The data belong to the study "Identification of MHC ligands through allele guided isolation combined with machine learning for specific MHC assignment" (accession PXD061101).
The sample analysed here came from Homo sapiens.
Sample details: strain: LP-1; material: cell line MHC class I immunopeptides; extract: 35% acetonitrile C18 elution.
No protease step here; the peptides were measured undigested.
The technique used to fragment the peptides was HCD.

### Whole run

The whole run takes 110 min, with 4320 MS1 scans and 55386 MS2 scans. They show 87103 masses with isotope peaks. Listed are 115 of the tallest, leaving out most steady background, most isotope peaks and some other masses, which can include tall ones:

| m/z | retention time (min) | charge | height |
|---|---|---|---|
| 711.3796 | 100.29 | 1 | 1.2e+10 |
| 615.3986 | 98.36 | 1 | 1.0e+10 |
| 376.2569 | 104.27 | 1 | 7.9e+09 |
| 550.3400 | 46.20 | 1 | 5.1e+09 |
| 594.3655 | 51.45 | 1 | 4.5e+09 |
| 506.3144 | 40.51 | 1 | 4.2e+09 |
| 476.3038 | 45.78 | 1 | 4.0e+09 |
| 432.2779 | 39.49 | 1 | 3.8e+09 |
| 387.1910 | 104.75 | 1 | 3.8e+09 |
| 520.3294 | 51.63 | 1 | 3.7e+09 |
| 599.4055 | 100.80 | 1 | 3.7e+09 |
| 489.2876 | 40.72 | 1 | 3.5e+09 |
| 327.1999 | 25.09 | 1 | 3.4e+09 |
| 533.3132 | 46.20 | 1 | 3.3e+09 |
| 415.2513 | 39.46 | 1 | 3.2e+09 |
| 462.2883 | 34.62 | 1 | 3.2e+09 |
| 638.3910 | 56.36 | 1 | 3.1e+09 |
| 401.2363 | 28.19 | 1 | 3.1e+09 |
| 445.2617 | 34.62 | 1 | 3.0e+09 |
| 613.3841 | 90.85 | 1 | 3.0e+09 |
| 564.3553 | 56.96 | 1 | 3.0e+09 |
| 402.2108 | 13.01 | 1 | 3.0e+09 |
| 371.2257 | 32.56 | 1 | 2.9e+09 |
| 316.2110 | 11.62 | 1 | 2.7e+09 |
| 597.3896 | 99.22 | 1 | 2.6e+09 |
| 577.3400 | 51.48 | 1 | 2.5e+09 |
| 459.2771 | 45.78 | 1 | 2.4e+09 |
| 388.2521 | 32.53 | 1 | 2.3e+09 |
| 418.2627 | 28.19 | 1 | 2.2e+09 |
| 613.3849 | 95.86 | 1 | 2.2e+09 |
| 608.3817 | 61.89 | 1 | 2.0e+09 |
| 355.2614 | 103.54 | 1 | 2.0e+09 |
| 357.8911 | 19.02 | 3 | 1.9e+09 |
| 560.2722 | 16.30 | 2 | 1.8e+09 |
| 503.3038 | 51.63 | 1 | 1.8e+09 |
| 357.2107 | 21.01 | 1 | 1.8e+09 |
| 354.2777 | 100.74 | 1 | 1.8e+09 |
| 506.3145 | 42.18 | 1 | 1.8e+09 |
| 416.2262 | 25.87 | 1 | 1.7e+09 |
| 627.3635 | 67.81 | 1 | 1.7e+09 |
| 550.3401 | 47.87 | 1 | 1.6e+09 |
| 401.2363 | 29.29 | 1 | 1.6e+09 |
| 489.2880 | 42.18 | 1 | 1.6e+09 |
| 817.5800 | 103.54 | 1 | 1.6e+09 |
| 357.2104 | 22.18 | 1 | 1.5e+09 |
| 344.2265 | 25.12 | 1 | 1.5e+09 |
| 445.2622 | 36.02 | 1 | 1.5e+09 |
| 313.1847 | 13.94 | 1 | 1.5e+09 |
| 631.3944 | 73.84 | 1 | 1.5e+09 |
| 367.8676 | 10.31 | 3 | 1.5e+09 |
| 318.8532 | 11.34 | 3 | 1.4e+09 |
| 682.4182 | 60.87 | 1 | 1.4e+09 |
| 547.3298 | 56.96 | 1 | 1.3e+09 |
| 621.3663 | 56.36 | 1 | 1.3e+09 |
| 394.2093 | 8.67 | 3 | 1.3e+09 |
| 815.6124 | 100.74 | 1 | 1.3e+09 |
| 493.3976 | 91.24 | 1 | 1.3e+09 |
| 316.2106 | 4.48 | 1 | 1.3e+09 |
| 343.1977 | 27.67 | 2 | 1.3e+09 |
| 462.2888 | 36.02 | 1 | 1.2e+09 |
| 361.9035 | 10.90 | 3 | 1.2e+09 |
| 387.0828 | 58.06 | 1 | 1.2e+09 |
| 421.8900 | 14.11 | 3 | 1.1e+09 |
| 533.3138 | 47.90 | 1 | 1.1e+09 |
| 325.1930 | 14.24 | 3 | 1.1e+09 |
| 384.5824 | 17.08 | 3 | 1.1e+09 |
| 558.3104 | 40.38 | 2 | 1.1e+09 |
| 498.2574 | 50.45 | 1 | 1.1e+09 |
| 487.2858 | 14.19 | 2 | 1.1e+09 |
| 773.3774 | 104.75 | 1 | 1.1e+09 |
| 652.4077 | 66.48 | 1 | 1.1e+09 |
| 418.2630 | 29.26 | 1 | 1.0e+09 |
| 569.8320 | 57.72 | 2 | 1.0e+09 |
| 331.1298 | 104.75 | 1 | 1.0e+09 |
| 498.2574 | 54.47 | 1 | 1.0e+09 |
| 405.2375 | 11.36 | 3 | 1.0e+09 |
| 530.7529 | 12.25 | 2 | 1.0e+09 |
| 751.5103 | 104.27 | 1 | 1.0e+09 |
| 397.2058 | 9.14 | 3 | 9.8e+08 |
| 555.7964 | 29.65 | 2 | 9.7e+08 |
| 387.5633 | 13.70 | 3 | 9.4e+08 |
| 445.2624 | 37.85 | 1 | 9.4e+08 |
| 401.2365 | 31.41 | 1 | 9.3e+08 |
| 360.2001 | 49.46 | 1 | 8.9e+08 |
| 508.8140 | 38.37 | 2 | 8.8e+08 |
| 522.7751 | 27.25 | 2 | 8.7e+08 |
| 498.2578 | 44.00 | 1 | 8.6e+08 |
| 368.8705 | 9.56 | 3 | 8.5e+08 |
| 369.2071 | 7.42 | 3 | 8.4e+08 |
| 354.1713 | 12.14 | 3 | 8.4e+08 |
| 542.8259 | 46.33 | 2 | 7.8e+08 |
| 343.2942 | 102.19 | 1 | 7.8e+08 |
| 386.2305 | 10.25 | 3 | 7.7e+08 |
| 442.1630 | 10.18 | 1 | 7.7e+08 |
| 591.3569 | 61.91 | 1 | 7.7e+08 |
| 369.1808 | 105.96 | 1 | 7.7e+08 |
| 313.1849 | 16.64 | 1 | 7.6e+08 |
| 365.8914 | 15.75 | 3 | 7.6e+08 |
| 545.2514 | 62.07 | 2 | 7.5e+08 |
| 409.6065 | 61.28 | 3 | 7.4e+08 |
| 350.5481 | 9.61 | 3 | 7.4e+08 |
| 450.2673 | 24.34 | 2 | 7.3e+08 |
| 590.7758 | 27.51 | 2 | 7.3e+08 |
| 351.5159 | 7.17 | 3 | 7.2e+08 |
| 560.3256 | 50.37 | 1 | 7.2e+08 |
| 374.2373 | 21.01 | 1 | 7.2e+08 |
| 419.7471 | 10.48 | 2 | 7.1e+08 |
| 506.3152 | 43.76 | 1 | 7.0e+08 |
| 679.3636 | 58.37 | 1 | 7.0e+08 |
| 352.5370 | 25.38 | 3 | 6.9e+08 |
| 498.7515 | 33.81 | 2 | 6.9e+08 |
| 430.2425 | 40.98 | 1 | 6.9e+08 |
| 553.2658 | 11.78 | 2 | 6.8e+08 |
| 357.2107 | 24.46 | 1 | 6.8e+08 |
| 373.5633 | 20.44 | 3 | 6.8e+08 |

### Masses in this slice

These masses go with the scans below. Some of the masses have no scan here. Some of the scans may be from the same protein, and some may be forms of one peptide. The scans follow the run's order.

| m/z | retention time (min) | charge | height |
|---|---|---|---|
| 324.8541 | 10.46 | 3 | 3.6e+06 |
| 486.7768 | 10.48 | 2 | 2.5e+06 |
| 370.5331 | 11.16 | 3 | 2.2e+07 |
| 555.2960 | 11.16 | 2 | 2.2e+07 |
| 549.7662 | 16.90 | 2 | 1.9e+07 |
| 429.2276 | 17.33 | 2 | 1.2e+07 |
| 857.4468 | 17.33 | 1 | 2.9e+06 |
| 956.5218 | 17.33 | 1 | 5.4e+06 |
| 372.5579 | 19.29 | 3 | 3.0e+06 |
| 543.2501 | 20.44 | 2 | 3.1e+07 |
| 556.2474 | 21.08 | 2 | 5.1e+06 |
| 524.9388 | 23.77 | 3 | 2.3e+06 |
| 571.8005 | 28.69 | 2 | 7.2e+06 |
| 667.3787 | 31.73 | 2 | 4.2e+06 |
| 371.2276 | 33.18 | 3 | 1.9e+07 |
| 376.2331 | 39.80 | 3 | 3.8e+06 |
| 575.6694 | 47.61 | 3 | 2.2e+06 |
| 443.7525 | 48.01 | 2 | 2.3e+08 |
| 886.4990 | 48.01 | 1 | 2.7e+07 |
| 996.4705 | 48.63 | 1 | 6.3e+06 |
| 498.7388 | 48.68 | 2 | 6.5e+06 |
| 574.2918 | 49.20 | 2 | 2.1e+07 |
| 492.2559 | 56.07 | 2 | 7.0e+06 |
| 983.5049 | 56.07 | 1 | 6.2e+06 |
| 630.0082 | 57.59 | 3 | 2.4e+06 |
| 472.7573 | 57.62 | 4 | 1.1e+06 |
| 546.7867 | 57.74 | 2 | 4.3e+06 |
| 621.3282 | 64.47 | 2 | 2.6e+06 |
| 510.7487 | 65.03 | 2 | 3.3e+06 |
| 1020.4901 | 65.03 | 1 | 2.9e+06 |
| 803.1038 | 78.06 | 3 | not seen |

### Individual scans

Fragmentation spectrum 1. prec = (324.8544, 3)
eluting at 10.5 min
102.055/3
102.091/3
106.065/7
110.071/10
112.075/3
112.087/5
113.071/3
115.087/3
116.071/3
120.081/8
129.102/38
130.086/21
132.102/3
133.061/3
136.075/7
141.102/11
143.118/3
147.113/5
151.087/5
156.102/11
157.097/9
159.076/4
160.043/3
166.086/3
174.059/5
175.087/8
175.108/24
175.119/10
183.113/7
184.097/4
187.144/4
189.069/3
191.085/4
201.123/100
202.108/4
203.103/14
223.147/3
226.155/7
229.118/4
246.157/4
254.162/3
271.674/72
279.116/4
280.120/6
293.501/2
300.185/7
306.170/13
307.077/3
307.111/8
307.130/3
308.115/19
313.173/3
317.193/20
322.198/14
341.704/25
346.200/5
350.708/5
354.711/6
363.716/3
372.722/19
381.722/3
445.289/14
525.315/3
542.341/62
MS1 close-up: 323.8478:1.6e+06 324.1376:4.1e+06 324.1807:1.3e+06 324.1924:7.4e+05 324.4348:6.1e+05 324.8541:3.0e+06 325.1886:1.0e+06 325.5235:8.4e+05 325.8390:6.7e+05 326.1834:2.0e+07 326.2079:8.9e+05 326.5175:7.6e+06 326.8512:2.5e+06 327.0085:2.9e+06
Annotated peaks: a2+ (201.123) | y5++ (271.674) | y5+ (542.341) | int TT-CO (175.108) | y3+ (317.193) | y7++ (372.722) | y4+ (445.289) | int TT (203.103) | y6++ (322.198) | y1+ (175.119) | int PK (226.155) | immonium R-NH3 (112.087) | y2+ (246.157) | b2+ (229.118) | y7-H2O++ (363.716) | y5-NH3+ (525.315) | y4++ (223.147)
Candidate sequences:
  DITTPKAAR (0.99)
Source protein: PC4 and SFRS1-interacting protein (PSIP1, O75475)

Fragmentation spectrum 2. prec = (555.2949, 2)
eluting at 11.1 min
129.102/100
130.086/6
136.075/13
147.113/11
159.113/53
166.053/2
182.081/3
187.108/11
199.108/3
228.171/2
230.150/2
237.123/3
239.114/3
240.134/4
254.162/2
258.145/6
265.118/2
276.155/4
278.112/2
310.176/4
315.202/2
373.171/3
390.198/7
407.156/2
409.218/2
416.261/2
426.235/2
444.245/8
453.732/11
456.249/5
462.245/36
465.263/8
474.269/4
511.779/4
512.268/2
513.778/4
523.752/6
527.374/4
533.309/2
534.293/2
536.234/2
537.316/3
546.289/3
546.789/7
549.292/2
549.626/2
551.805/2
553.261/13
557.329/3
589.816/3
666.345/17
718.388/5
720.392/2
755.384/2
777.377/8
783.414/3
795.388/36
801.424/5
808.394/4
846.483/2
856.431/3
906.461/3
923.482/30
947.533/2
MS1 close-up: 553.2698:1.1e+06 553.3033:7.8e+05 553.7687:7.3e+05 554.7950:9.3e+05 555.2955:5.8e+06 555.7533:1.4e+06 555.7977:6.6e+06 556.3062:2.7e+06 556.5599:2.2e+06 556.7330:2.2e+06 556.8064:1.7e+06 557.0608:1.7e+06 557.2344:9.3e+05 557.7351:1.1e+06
Annotated peaks: y1-H2O+ (129.102) | a2+ (159.113) | y6+ (795.388) | y7++ (462.245) | y7+ (923.482) | y5+ (666.345) | y4+ (553.261) | immonium Y (136.075) | y7-NH3++ (453.732) | b2+ (187.108) | y1+ (147.113) | b4+ (444.245) | y6-H2O+ (777.377) | y3+ (390.198) | y2-H2O+ (258.145) | y1-NH3+ (130.086) | y2+ (276.155) | y8++ (511.779) | b5+ (557.329) | prec-H2O++ (546.289) | y7-NH3+ (906.461) | y3-NH3+ (373.171) | int KEIY (534.293) | b4-H2O+ (426.235) | int VK (228.171) | y4-NH3+ (536.234) | b3+ (315.202) | int YN (278.112) | b6+ (720.392) | int YNE (407.156)
Candidate sequences:
  SVKEIYNEK (0.99)
Source protein: Eukaryotic translation initiation factor 3 subunit E (EIF3E, P60228)

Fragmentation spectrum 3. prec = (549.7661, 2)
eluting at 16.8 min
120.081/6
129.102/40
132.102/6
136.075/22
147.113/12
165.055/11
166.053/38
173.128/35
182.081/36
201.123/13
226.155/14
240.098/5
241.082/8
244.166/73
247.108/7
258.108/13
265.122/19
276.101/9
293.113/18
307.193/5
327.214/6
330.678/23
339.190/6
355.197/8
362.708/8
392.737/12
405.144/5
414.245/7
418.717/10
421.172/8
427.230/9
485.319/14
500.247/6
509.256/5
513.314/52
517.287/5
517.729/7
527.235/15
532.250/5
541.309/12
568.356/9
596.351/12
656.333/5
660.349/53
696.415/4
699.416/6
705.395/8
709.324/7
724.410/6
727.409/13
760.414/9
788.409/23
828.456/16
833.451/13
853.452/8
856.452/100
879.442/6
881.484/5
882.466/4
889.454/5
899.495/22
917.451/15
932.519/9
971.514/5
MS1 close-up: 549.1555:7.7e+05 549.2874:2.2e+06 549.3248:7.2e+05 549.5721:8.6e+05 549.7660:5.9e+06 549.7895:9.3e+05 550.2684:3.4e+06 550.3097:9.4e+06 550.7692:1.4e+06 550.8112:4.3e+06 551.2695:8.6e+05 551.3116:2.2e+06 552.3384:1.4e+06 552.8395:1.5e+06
Annotated peaks: b6+ (660.349) | b5+ (513.314) | y1+ (182.081) | b6++ (330.678) | b7+ (788.409) | immonium Y (136.075) | y2-H2O+ (293.113) | b8+ (917.451) | a5+ (485.319) | b6-CH4SO+ (596.351) | a7+ (760.414) | y3-H2O+ (421.172) | b8-CH4SO+ (853.452) | b4+ (414.245) | b7-CH4SO+ (724.410) | b3+ (327.214) | int M[Oxidation]QE (405.144) | a8+ (889.454)
Candidate sequences:
  RVASVM[Oxidation]QEY (0.99)
Source protein: Proteasome subunit alpha type-2 (PSMA2, P25787)

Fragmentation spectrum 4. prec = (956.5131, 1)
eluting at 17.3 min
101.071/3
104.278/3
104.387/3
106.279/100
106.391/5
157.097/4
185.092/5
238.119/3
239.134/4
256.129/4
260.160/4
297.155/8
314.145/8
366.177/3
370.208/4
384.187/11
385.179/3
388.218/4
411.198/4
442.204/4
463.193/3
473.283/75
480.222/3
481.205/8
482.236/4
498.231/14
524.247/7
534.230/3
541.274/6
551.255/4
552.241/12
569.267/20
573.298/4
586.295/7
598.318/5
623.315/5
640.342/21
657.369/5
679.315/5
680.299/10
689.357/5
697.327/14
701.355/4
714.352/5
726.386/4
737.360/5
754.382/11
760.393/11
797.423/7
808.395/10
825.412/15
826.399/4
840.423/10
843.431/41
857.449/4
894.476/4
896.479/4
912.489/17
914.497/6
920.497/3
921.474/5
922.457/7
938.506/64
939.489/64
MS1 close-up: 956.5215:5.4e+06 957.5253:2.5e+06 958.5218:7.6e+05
Annotated peaks: y4+ (473.283) | prec-NH3+ (939.489) | prec-H2O+ (938.506) | b6+ (640.342) | b8+ (825.412) | b7+ (754.382) | y7+ (760.393) | y8-NH3+ (840.423) | b8-NH3+ (808.395) | a8+ (797.423) | int PATDR (541.274) | b7-NH3+ (737.360) | b6-NH3+ (623.315) | y6+ (689.357) | y8+ (857.449) | a7+ (726.386)
Candidate sequences:
  VPATDRNAL (0.99)
Source protein: Eukaryotic translation initiation factor 3 subunit E (EIF3E, P60228)

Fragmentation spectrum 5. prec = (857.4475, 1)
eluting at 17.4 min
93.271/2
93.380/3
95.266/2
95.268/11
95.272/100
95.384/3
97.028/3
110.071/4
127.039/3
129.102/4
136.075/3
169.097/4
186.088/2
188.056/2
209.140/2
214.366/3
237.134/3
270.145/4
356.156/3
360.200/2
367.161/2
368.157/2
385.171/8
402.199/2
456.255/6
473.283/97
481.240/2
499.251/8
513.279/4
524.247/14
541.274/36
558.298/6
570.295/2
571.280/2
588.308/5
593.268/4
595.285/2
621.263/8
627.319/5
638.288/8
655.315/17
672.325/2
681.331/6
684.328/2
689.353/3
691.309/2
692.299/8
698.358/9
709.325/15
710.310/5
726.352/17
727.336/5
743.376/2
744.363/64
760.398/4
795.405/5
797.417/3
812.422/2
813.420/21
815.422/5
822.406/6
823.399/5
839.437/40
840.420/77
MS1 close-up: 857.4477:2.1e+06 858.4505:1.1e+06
Against scan 4, the neutral mass is about 99.07 Da lighter. Recurring here: that scan's y4+, y6+ and y7+. Shifted by that mass: scan 4's b6+ to 541.274 (b5+ here), b7+ to 655.315 (b6+ here), b8+ to 726.352 (b7+ here).
Annotated peaks: y4+ (473.283) | prec-NH3+ (840.420) | prec-H2O+ (839.437) | b5+ (541.274) | b6+ (655.315) | b7+ (726.352) | b7-NH3+ (709.325) | b5-NH3+ (524.247) | a7+ (698.358) | b4+ (385.171) | b6-NH3+ (638.288) | y4-NH3+ (456.255) | y5+ (588.308) | a6+ (627.319) | y7+ (760.398) | b2+ (169.097) | a5+ (513.279) | b3+ (270.145) | y6+ (689.353) | y5-NH3+ (571.280) | y6-NH3+ (672.325) | y5-H2O+ (570.295) | b4-H2O+ (367.161) | int NA (186.088)
Candidate sequences:
  PATDRNAL (0.99)
Source protein: Eukaryotic translation initiation factor 3 subunit E (EIF3E, P60228)

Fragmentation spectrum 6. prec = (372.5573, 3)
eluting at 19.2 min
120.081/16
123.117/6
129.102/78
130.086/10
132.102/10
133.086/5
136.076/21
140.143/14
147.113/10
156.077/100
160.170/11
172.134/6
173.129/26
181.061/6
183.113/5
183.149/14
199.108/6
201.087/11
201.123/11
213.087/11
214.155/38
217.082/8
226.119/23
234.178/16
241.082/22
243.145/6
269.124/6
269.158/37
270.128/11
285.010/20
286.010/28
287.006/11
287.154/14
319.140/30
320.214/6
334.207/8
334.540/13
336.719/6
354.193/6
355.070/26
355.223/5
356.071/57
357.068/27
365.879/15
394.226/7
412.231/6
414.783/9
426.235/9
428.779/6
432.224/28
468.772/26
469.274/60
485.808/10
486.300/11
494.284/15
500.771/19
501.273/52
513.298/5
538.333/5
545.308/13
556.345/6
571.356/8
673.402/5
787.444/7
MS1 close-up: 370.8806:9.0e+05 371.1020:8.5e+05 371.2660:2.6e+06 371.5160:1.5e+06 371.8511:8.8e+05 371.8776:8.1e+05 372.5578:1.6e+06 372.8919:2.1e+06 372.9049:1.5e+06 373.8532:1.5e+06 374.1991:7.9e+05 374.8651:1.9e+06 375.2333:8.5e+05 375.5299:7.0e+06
Annotated peaks: y1+ (156.077) | y2+ (319.140) | y3+ (432.224) | immonium Y (136.076) | y8++ (494.284) | y4+ (545.308) | b4-NH3+ (426.235) | b6-NH3++ (334.207) | b5+ (571.356) | y6+ (787.444) | y6++ (394.226) | b2-NH3+ (199.108) | y5+ (673.402)
Candidate sequences:
  KSLNKLLYH (0.99)
Source protein: E3 ubiquitin-protein ligase listerin (LTN1, O94822)

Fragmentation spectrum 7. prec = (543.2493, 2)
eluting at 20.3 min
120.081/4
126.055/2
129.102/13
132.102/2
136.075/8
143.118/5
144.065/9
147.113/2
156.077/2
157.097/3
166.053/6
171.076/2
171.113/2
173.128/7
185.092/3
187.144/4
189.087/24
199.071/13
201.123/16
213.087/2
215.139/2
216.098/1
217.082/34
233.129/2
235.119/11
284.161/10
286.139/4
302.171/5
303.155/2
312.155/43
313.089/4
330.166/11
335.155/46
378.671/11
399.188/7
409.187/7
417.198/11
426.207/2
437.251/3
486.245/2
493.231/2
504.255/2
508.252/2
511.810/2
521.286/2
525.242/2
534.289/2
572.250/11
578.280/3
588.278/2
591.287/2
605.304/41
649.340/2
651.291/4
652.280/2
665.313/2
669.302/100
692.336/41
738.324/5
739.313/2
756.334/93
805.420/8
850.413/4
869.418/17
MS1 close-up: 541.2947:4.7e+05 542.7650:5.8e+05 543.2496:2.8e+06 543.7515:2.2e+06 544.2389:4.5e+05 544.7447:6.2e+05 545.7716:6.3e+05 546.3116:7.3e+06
Annotated peaks: y5+ (669.302) | y6+ (756.334) | y5++ (335.155) | b3-H2O+ (312.155) | y6-CH4SO+ (692.336) | y5-CH4SO+ (605.304) | b2+ (217.082) | a2+ (189.087) | y7+ (869.418) | int IS (201.123) | b2-H2O+ (199.071) | y4+ (572.250) | y6++ (378.671) | b4+ (417.198) | b3+ (330.166) | immonium Y (136.075) | y7-CH4SO+ (805.420) | b4-H2O+ (399.188) | y3+ (409.187) | int IS-CO (173.128) | y1+ (166.053) | a3+ (302.171) | y6-H2O+ (738.324) | y5-H2O+ (651.291) | int TI-CO (187.144) | int SP-CO (157.097) | int SP (185.092) | y5-NH3+ (652.280) | y4-CH4SO+ (508.252) | y5-CH4SO++ (303.155) | y6-NH3+ (739.313) | int TI (215.139) | int PYSR (504.255) | y7-H2O++ (426.207)
Candidate sequences:
  DTISPYSRM[Oxidation] (0.99)
Source protein: Sphingolipid delta(4)-desaturase DES1 (DEGS1, O15121)

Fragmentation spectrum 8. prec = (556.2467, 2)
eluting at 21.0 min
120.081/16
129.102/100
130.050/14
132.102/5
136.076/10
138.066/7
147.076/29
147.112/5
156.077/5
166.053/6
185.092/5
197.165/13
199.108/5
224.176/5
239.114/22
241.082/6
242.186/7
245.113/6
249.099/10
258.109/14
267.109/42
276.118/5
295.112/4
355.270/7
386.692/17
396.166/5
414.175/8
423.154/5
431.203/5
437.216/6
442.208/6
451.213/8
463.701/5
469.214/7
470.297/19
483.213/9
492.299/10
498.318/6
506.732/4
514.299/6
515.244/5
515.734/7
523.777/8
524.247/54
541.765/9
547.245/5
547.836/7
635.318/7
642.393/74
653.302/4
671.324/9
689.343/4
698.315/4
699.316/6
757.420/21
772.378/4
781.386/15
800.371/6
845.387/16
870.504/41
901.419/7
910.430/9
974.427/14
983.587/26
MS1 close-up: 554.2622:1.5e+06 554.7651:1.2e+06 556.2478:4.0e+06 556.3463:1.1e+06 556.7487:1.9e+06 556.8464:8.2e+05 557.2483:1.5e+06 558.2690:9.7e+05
Annotated peaks: prec-CH4SO++ (524.247) | b2+ (267.109) | y1+ (147.076) | a2+ (239.114) | y6+ (845.387) | immonium F (120.081) | y6-CH4SO+ (781.386) | y1-NH3+ (130.050) | y2-H2O+ (258.109) | y7+ (974.427) | b2-H2O+ (249.099) | y7-CH4SO+ (910.430) | b7++ (483.213) | b5-H2O+ (671.324) | b3+ (414.175) | b7-CH4SO+ (901.419) | prec-H2O++ (547.245) | b3-H2O+ (396.166) | y3+ (423.154) | y2+ (276.118) | b6-CH4SO+ (772.378) | b5+ (689.343) | y5+ (698.315)
Candidate sequences:
  HEFKFM[Oxidation]EQ (0.99)
Source protein: Syndetin (VPS50, Q96JG6)

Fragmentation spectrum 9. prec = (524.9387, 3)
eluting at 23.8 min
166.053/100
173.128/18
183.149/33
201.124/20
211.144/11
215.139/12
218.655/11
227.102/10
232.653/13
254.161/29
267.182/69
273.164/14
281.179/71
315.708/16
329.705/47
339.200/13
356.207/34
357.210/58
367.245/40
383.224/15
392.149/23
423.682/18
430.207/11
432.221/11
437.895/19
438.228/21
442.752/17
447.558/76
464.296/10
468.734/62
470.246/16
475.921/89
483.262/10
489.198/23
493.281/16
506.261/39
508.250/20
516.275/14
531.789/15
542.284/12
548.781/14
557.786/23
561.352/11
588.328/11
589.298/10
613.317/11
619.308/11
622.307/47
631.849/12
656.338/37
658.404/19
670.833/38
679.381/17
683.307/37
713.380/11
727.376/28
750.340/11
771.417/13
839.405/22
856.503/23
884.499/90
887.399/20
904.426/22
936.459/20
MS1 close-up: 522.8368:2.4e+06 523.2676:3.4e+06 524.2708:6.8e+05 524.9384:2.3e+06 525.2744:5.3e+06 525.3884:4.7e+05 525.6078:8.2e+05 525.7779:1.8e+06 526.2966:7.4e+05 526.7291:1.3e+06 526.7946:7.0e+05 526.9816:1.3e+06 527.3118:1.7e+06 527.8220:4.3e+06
Annotated peaks: b10++ (622.307) | b11++ (670.833) | b12++ (727.376) | b9++ (557.786) | b8++ (508.250) | b7+ (887.399) | b9-H2O++ (548.781) | y2-H2O+ (215.139) | b6+ (750.340)
Candidate sequences:
  YDERSVHKVEPIT (0.90)
Source protein: Proteasome subunit alpha type-2 (PSMA2, P25787)
Likely co-fragmented peptide: LPRPPPPEM[Oxidation], 2+, precursor 525.28. Ions: y1+ (166.053) | b2+ (211.144) | b3+ (367.245) | y3+ (392.149) | b4+ (464.296) | y4+ (489.198) | b5+ (561.352) | b6+ (658.404) | y6+ (683.307) | y7+ (839.405) | b8+ (884.499) | y8+ (936.459)

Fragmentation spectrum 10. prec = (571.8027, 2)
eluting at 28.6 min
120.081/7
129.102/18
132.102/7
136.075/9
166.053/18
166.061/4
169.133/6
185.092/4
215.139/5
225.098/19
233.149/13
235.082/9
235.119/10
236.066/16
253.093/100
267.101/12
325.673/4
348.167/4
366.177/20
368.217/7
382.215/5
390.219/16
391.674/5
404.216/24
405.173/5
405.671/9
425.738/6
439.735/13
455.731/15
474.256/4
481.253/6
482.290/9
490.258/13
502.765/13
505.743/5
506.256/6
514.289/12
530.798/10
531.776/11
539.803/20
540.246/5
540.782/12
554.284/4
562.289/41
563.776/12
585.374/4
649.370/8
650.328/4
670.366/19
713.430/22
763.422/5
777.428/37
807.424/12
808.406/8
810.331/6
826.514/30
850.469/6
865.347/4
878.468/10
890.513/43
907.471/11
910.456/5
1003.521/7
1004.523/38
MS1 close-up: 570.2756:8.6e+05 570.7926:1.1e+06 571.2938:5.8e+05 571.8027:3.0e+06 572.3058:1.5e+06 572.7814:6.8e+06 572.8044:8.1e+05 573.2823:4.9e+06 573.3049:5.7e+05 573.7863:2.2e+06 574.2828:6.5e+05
Annotated peaks: b2+ (253.093) | y7+ (890.513) | y6+ (777.428) | y7-CH4SO+ (826.514) | y6-CH4SO+ (713.430) | prec-CH4SO++ (539.803) | b3+ (366.177) | a2+ (225.098) | b7++ (455.731) | y2+ (233.149) | y8++ (514.289) | y8-CH4SO++ (482.290) | b2-H2O+ (235.082) | y5+ (649.370) | y1+ (132.102) | b8++ (506.256) | b6++ (382.215) | y2-H2O+ (215.139) | b6+ (763.422) | b7+ (910.456) | y5-CH4SO+ (585.374) | b5++ (325.673) | b3-H2O+ (348.167)
Candidate sequences:
  DHIQRIM[Oxidation]TL (0.99)
Source protein: Protein Hook homolog 2 (HOOK2, Q96ED9)

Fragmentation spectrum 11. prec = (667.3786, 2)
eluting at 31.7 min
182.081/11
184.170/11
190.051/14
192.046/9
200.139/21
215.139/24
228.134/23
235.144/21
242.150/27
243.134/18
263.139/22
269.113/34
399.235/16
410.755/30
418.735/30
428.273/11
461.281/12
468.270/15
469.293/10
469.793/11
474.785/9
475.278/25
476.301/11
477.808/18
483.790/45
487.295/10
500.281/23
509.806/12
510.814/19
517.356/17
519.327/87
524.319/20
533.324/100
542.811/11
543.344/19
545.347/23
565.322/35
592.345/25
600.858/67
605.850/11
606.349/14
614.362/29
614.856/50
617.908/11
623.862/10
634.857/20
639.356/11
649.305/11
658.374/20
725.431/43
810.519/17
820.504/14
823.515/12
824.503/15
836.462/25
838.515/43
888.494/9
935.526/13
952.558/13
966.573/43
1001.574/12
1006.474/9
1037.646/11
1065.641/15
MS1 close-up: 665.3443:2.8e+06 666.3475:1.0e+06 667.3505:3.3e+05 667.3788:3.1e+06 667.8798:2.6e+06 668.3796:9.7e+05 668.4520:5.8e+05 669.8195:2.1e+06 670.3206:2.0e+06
Annotated peaks: nothing assigned
Candidate sequences: no peptide assigned

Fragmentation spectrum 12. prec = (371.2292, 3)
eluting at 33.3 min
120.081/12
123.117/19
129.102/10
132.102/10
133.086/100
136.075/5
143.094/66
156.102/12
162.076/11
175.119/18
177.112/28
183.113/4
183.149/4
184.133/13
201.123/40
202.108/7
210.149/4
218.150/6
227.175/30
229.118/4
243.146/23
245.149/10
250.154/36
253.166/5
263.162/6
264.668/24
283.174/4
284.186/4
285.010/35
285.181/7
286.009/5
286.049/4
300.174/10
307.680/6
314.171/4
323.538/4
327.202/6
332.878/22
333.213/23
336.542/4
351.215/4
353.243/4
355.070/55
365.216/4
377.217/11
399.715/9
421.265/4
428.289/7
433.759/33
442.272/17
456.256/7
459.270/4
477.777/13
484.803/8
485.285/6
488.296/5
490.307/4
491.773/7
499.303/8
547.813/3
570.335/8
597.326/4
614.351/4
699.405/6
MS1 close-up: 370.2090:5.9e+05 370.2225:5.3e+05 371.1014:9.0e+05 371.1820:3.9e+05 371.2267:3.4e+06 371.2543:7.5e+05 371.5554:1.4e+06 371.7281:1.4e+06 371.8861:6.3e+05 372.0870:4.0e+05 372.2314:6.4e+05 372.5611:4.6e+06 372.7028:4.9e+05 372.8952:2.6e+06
Annotated peaks: nothing assigned
Candidate sequences: no confident match

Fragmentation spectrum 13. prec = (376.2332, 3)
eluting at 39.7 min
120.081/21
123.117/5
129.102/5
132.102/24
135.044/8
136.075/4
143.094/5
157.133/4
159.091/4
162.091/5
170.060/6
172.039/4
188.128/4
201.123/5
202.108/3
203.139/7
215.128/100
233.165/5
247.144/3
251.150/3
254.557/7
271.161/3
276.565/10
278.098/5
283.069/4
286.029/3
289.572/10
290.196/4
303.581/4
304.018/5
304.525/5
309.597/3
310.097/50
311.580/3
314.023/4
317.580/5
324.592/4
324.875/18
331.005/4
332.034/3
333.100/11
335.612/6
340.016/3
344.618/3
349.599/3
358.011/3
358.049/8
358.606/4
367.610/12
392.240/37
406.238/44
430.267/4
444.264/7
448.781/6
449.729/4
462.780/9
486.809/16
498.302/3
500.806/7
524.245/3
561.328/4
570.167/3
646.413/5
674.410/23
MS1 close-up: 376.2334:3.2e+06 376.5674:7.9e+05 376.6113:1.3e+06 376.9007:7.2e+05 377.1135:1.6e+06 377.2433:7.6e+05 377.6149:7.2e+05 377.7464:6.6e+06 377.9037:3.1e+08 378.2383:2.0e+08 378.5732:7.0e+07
Annotated peaks: b7++ (406.238) | y1+ (132.102) | b6+ (674.410) | b8++ (462.780) | y2+ (203.139) | a6+ (646.413) | b5+ (561.328) | b9++ (498.302)
Candidate sequences:
  RPIGHLHLAL (0.99)
Source protein: Chondroitin sulfate synthase 2 (CHPF, Q8IZ52)

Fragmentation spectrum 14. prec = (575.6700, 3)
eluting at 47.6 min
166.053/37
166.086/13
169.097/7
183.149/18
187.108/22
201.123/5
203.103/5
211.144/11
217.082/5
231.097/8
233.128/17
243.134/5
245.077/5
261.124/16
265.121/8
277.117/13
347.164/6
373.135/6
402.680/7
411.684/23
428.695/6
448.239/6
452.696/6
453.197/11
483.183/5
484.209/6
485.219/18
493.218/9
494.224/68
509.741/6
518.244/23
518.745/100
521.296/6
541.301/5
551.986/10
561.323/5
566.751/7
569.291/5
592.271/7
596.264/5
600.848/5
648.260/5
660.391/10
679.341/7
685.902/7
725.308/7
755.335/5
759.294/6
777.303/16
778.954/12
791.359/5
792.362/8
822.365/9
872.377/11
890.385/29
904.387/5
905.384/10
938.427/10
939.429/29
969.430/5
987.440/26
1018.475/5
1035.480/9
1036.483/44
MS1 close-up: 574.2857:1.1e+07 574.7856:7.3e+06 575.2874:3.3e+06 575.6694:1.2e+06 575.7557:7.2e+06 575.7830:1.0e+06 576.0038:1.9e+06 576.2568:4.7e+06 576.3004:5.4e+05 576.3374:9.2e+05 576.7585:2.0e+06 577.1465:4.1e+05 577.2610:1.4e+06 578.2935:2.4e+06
Annotated peaks: y16++ (778.954) | y17+++ (551.986) | y6+ (660.391) | b2+ (169.097) | y14++ (685.902) | y4+ (448.239) | y5+ (561.323) | y12++ (600.848)
Candidate sequences:
  APSVGIKAANGVVLATEK (0.90)
Source protein: Proteasome subunit alpha type-2 (PSMA2, P25787)

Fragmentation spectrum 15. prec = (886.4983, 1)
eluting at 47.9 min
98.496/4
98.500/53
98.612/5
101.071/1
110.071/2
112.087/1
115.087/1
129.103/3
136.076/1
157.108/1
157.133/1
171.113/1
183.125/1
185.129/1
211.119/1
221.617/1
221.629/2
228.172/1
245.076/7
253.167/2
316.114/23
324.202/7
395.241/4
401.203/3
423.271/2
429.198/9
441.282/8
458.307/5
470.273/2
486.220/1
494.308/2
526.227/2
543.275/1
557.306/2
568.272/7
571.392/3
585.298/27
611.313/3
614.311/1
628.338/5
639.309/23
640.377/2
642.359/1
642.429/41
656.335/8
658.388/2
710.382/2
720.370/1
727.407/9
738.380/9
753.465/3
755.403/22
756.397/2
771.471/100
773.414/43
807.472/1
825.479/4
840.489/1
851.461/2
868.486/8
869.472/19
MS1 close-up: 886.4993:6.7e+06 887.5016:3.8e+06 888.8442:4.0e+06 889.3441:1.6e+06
Annotated peaks: y7+ (771.471) | y6+ (642.429) | b5+ (585.298) | b3+ (316.114) | b6-NH3+ (639.309) | b7+ (755.403) | prec-NH3+ (869.472) | b7-NH3+ (738.380) | a7+ (727.407) | b4+ (429.198) | b6+ (656.335) | prec-H2O+ (868.486) | y4-NH3+ (441.282) | b5-NH3+ (568.272) | b2+ (245.076) | y4+ (458.307) | a6+ (628.338) | y7-H2O+ (753.465) | a4+ (401.203) | y5+ (571.392) | a5+ (557.306) | int EAIR (470.273) | immonium R-NH3 (112.087) | int AV (171.113) | int AI (185.129) | int AI-CO (157.133)
Candidate sequences:
  DEAIRAVL (0.99)
Source protein: Ras-related C3 botulinum toxin substrate 2 (RAC2, P15153) (or a close relative)

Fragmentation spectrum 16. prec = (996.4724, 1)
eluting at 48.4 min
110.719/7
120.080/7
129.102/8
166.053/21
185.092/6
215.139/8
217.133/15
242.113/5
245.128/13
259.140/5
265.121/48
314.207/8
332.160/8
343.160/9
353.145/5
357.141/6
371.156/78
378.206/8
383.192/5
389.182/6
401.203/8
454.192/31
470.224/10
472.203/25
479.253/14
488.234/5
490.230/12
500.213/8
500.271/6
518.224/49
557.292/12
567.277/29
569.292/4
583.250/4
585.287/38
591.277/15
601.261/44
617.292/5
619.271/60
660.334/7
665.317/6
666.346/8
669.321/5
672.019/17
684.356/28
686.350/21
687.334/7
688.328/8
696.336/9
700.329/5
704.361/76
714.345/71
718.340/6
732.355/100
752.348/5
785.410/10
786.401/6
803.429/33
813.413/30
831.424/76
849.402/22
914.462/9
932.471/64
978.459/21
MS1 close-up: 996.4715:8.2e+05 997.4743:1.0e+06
Annotated peaks: b7+ (732.355) | int PSGE (371.156) | a7+ (704.361) | b8+ (831.424) | b7-H2O+ (714.345) | prec-CH4SO+ (932.471) | b6+ (619.271) | b5+ (518.224) | y2+ (265.121) | b6-H2O+ (601.261) | int PSGETI (585.287) | a8+ (803.429) | b8-H2O+ (813.413) | int PSGET (472.203) | y8+ (849.402) | y1+ (166.053) | prec-H2O+ (978.459) | a2+ (217.133) | a6+ (591.277) | y4+ (479.253) | b2+ (245.128) | a5+ (490.230) | b3+ (332.160) | y3-CH4SO+ (314.207) | y3+ (378.206) | b5-H2O+ (500.213) | int GETI (401.203) | int TI (215.139) | immonium F (120.080) | int PS (185.092) | b4+ (389.182) | y6+ (665.317) | int PSG (242.113) | y7+ (752.348)
Candidate sequences:
  FPSGETIVM[Oxidation] (0.99)
Source protein: SEC23-interacting protein (SEC23IP, Q9Y6Y8)

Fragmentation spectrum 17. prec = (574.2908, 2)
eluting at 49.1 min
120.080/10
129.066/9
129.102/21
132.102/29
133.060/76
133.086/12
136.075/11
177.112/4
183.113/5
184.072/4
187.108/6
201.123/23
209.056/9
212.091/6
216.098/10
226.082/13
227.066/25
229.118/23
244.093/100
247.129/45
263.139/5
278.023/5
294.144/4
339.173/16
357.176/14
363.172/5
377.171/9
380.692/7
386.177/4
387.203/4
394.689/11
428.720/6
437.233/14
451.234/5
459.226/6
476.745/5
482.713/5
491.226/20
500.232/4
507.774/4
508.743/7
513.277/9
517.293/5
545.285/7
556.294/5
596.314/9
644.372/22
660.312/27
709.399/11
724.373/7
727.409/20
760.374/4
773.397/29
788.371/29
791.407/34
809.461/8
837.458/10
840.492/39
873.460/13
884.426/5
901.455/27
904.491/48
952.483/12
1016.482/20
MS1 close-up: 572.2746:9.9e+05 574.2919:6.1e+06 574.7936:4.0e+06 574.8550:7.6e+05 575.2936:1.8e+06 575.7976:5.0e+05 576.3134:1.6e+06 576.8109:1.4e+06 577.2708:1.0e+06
Annotated peaks: b2+ (244.093) | y7+ (904.491) | y2+ (247.129) | y7-CH4SO+ (840.492) | y6+ (791.407) | y6-H2O+ (773.397) | y1+ (132.102) | b6+ (788.371) | b7+ (901.455) | b5+ (660.312) | b2-NH3+ (227.066) | y2-H2O+ (229.118) | y5+ (644.372) | y6-CH4SO+ (727.409) | b8+ (1016.482) | b3+ (357.176) | b2-H2O+ (226.082) | a7+ (873.460) | b8-CH4SO+ (952.483) | b6++ (394.689) | b7-CH4SO+ (837.458) | a2+ (216.098) | int RQLD (513.277) | b5-CH4SO+ (596.314) | int QLM[Oxidation]R (545.285) | b8++ (508.743) | b6-CH4SO+ (724.373) | b7-NH3+ (884.426) | b7++ (451.234) | a6+ (760.374) | y8-H2O++ (507.774) | b6-NH3++ (386.177) | y6-H2O++ (387.203) | b8-NH3++ (500.232)
Candidate sequences:
  DQLM[Oxidation]RQLDL (0.99)
Source protein: Tumor necrosis factor receptor superfamily member 10A (TNFRSF10A, O00220)

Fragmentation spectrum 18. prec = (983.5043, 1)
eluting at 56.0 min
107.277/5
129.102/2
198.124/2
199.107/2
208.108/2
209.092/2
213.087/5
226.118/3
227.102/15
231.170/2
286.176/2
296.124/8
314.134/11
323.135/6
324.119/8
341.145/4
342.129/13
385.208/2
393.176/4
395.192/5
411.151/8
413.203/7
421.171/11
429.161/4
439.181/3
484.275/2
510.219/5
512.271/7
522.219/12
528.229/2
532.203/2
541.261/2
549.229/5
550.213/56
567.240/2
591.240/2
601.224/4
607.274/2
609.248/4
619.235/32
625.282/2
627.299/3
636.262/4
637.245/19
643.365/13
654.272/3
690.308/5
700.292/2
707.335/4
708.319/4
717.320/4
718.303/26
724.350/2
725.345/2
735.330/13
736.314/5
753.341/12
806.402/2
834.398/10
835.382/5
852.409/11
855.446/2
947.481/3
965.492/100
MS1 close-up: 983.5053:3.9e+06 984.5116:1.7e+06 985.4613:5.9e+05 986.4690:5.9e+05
Annotated peaks: prec-H2O+ (965.492) | b5-NH3+ (550.213) | b6-NH3+ (637.245) | int PE (227.102) | b7-H2O+ (735.330) | y6+ (643.365) | int DPE (342.129) | b7+ (753.341) | b4-NH3+ (421.171) | b8+ (852.409) | int PES (314.134) | b8-H2O+ (834.398) | int PES-H2O (296.124) | int DPE-H2O (324.119) | int PESVV (512.271) | int PESV (413.203) | b8-NH3+ (835.382) | b7-NH3+ (736.314) | b5-H2O+ (549.229) | int PD (213.087) | b6-H2O+ (636.262) | int DPES (429.161) | b3+ (341.145) | b6+ (654.272) | int PDPE (439.181) | b2+ (226.118) | a7+ (725.345) | y2+ (231.170) | b5+ (567.240) | int PE-CO (199.107) | int PDPESV (625.282) | int PE-H2O (209.092) | y8+ (855.446) | int SVV (286.176) | a2+ (198.124)
Candidate sequences:
  QPDPESVVL (0.99)
Source protein: SEC23-interacting protein (SEC23IP, Q9Y6Y8)

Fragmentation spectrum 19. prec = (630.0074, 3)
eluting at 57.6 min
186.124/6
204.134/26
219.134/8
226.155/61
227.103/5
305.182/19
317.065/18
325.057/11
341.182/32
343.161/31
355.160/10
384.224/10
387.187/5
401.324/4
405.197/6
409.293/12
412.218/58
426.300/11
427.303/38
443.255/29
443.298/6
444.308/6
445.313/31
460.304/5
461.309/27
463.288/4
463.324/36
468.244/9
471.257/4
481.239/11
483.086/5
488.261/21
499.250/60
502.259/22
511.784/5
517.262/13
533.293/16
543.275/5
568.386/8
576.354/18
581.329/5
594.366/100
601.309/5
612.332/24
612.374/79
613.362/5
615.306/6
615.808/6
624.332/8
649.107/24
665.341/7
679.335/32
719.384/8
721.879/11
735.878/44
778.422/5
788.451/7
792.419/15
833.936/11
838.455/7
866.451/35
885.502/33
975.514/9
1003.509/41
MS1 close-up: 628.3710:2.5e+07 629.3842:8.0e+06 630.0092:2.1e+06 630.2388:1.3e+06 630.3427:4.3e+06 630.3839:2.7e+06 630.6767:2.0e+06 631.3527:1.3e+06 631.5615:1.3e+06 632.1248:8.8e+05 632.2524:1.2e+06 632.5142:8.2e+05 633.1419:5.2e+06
Annotated peaks: b12++ (735.878) | b8+ (1003.509) | b7+ (866.451) | y8+ (885.502) | b11++ (679.335) | y8++ (443.255) | y2+ (204.134) | b8++ (502.259) | y3+ (305.182) | b13++ (792.419) | b14-H2O++ (833.936) | int PEQ (355.160) | int PEQL (468.244) | a8+ (975.514) | b6+ (719.384) | prec-NH3+++ (624.332) | a7+ (838.455) | y7+ (788.451) | y2-H2O+ (186.124) | b10++ 13C (615.808) | b10++ (615.306) | y9++ (511.784) | int PEQLI (581.329)
Candidate sequences:
  GTYRQLFHPEQLITGK (0.85)
  GTYRQIFHPEQLITGK (0.15)
Leucine and isoleucine cannot be told apart here.
Source protein: Tubulin alpha-1A chain (TUBA1A, Q71U36) (or a close relative)

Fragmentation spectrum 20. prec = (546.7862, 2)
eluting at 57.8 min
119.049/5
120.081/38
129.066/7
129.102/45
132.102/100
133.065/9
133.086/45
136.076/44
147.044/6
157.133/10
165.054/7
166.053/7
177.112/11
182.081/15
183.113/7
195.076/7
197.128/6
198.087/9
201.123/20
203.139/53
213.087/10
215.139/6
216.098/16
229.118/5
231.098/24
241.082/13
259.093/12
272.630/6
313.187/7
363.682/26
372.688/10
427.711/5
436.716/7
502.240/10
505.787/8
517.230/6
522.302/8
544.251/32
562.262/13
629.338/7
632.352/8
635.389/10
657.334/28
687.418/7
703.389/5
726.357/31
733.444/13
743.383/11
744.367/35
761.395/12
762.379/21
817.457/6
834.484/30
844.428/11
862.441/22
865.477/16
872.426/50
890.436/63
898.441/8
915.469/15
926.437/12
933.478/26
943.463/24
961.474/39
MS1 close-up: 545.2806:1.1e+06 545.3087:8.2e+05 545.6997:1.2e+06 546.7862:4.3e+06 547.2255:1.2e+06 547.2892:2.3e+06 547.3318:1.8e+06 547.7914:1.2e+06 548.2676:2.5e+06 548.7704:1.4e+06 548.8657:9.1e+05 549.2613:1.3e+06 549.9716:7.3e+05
Annotated peaks: y1+ (132.102) | b7+ (890.436) | y2+ (203.139) | b7-H2O+ (872.426) | b8+ (961.474) | immonium F (120.081) | b6-H2O+ (744.367) | b4-H2O+ (544.251) | y7+ (834.484) | b5-H2O+ (657.334) | a8+ (933.478) | b8-H2O+ (943.463) | a2+ (231.098) | a7+ (862.441) | b6+ (762.379) | int LS (201.123) | int SQ (216.098) | b2-H2O+ (241.082) | b4+ (562.262) | b2+ (259.093) | b6-H2O++ (372.688) | int SQ-H2O (198.087) | y3-H2O+ (313.187) | int LS-H2O (183.113) | y6+ (687.418) | b7-H2O++ (436.716) | y7-NH3+ (817.457) | b4-H2O++ (272.630)
Candidate sequences:
  EEFRLSQAL (0.99)
Source protein: Zinc finger protein 142 (ZNF142, P52746)

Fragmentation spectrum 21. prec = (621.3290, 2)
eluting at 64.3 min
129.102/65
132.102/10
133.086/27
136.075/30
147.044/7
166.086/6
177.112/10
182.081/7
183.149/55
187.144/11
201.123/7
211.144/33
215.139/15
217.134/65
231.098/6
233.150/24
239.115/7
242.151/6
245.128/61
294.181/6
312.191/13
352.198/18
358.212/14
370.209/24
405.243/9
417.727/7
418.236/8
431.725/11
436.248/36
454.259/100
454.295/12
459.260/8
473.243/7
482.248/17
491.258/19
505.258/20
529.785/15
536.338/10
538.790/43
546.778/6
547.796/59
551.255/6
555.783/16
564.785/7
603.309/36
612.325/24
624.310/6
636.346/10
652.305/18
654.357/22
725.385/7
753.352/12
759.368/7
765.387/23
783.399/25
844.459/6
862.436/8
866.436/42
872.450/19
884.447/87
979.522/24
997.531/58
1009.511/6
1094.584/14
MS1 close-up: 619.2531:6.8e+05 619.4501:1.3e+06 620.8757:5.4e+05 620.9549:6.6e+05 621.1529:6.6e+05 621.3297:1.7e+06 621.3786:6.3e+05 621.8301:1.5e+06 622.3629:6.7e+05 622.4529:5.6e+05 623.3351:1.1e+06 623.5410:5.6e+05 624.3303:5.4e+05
Annotated peaks: y8+ (884.447) | a2+ (217.134) | b2+ (245.128) | y10++ (547.796) | y9+ (997.531) | int PL-CO (183.149) | y10-H2O++ (538.790) | y8-H2O+ (866.436) | int PL (211.144) | y7+ (783.399) | y9-H2O+ (979.522) | y2+ (233.150) | prec-H2O++ (612.325) | y3+ (370.209) | y7-H2O+ (765.387) | y6+ (654.357) | b9++ (505.258) | b8+ (872.450) | y3-H2O+ (352.198) | b10++ (555.783) | y2-H2O+ (215.139) | y10+ (1094.584) | b3+ (358.212) | int PLT (312.191) | y6-H2O+ (636.346) | y1+ (132.102) | b4+ (459.260) | b7+ (759.368) | int HT (239.115) | b9+ (1009.511) | a8+ (844.459) | int PLT-H2O (294.181) | b10-H2O++ (546.778) | int TE (231.098)
Candidate sequences:
  FPLTEGNLHTI (0.99)
Source protein: E3 ubiquitin-protein ligase listerin (LTN1, O94822)

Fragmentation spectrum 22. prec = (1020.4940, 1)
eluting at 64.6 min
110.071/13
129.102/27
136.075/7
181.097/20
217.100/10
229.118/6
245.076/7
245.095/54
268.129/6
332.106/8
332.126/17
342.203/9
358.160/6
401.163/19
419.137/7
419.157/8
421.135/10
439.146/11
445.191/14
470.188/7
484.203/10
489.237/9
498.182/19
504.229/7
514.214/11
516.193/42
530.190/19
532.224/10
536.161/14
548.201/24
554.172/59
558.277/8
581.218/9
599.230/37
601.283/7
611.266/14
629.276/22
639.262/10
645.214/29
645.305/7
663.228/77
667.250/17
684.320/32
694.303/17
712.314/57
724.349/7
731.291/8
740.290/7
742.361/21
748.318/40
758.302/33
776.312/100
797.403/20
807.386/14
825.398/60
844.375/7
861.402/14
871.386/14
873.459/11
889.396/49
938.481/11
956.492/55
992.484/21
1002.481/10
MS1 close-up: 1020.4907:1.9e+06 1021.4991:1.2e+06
Annotated peaks: b7+ (776.312) | b6+ (663.228) | b8-CH4SO+ (825.398) | b7-CH4SO+ (712.314) | prec-CH4SO+ (956.492) | b2+ (245.095) | b8+ (889.396) | int PSSED (516.193) | a7+ (748.318) | b6-CH4SO+ (599.230) | b7-H2O+ (758.302) | b6-H2O+ (645.214) | b5+ (548.201) | int PSSEDL (629.276) | b2-CH4SO+ (181.097) | b5-H2O+ (530.190) | int PSSE (401.163) | b3+ (332.126) | int SEDL (445.191) | b8-H2O+ (871.386) | a8+ (861.402) | y8+ (873.459) | a2+ (217.100) | b5-CH4SO+ (484.203) | prec-H2O+ (1002.481) | int DLL (342.203) | b4+ (419.157) | int SED (332.106) | int EDL (358.160) | b3-CH4SO+ (268.129)
Candidate sequences:
  M[Oxidation]PSSEDLLL (0.99)
Source protein: E3 ubiquitin-protein ligase listerin (LTN1, O94822)

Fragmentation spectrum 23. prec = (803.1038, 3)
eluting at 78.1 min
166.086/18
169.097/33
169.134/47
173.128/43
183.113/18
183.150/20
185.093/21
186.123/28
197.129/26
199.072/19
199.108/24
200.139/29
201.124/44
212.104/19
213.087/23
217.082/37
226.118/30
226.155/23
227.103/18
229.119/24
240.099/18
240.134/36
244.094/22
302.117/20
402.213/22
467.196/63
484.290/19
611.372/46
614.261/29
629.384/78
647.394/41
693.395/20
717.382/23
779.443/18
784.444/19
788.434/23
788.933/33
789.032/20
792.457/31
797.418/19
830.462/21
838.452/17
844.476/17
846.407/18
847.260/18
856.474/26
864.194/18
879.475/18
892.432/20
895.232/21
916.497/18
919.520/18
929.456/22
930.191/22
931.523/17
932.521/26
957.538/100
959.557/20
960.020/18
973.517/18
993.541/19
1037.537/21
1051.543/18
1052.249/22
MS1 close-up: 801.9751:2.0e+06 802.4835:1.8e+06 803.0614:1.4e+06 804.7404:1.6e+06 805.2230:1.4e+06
Annotated peaks: nothing assigned
Candidate sequences: none found

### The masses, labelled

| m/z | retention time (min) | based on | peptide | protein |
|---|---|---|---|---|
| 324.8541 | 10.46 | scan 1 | DITTPKAAR | PSIP1 |
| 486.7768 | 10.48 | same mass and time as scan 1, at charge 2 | DITTPKAAR | PSIP1 |
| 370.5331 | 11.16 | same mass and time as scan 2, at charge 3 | SVKEIYNEK | EIF3E |
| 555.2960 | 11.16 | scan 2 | SVKEIYNEK | EIF3E |
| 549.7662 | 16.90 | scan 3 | RVASVM[Oxidation]QEY | PSMA2 |
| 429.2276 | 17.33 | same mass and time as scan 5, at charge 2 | PATDRNAL | EIF3E |
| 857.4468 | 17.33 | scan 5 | PATDRNAL | EIF3E |
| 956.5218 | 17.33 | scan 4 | VPATDRNAL | EIF3E |
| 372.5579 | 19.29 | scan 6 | KSLNKLLYH | LTN1 |
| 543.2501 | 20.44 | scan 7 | DTISPYSRM[Oxidation] | DEGS1 |
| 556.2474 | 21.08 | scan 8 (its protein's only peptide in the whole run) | HEFKFM[Oxidation]EQ | VPS50 (rests on one peptide) |
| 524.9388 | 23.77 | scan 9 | YDERSVHKVEPIT | PSMA2 |
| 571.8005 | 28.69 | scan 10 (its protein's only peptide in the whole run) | DHIQRIM[Oxidation]TL | HOOK2 (rests on one peptide) |
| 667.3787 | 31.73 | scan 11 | no label | - |
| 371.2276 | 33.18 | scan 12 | no label | - |
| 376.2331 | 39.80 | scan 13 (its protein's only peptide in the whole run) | RPIGHLHLAL | CHPF (rests on one peptide) |
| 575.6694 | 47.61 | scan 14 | APSVGIKAANGVVLATEK | PSMA2 |
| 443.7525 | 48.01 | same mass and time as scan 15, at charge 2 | DEAIRAVL | RAC2 (or a close relative) |
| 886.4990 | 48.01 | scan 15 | DEAIRAVL | RAC2 (or a close relative) |
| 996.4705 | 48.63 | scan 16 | FPSGETIVM[Oxidation] | SEC23IP |
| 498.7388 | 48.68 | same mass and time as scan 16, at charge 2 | FPSGETIVM[Oxidation] | SEC23IP |
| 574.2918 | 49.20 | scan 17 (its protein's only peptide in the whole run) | DQLM[Oxidation]RQLDL | TNFRSF10A (rests on one peptide) |
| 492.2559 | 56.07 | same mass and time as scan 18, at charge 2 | QPDPESVVL | SEC23IP |
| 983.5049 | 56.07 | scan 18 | QPDPESVVL | SEC23IP |
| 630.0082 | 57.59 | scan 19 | GTYRQLFHPEQLITGK | TUBA1A (or a close relative) |
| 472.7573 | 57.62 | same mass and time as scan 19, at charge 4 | GTYRQLFHPEQLITGK | TUBA1A (or a close relative) |
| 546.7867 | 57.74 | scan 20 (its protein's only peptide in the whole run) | EEFRLSQAL | ZNF142 (rests on one peptide) |
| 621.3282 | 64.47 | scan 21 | FPLTEGNLHTI | LTN1 |
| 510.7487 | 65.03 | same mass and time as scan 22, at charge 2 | M[Oxidation]PSSEDLLL | LTN1 |
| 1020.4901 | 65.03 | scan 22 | M[Oxidation]PSSEDLLL | LTN1 |
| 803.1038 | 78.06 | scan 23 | no label | - |

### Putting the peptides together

- Scans 2, 4 and 5: 3 peptides of Eukaryotic translation initiation factor 3 subunit E (EIF3E, P60228). These scans cover residues 27-35 and 158-166 of its 445 residues.
- Scans 3, 9 and 14: 3 peptides of Proteasome subunit alpha type-2 (PSMA2, P25787). These scans cover residues 33-50, 57-69 and 113-121 of its 234 residues.
- Scans 6, 21 and 22: 3 peptides of E3 ubiquitin-protein ligase listerin (LTN1, O94822). These scans cover residues 840-848, 1117-1127 and 1507-1515 of its 1766 residues.
- Scans 16 and 18: 2 peptides of SEC23-interacting protein (SEC23IP, Q9Y6Y8). These scans cover residues 304-312 and 385-393 of its 1000 residues.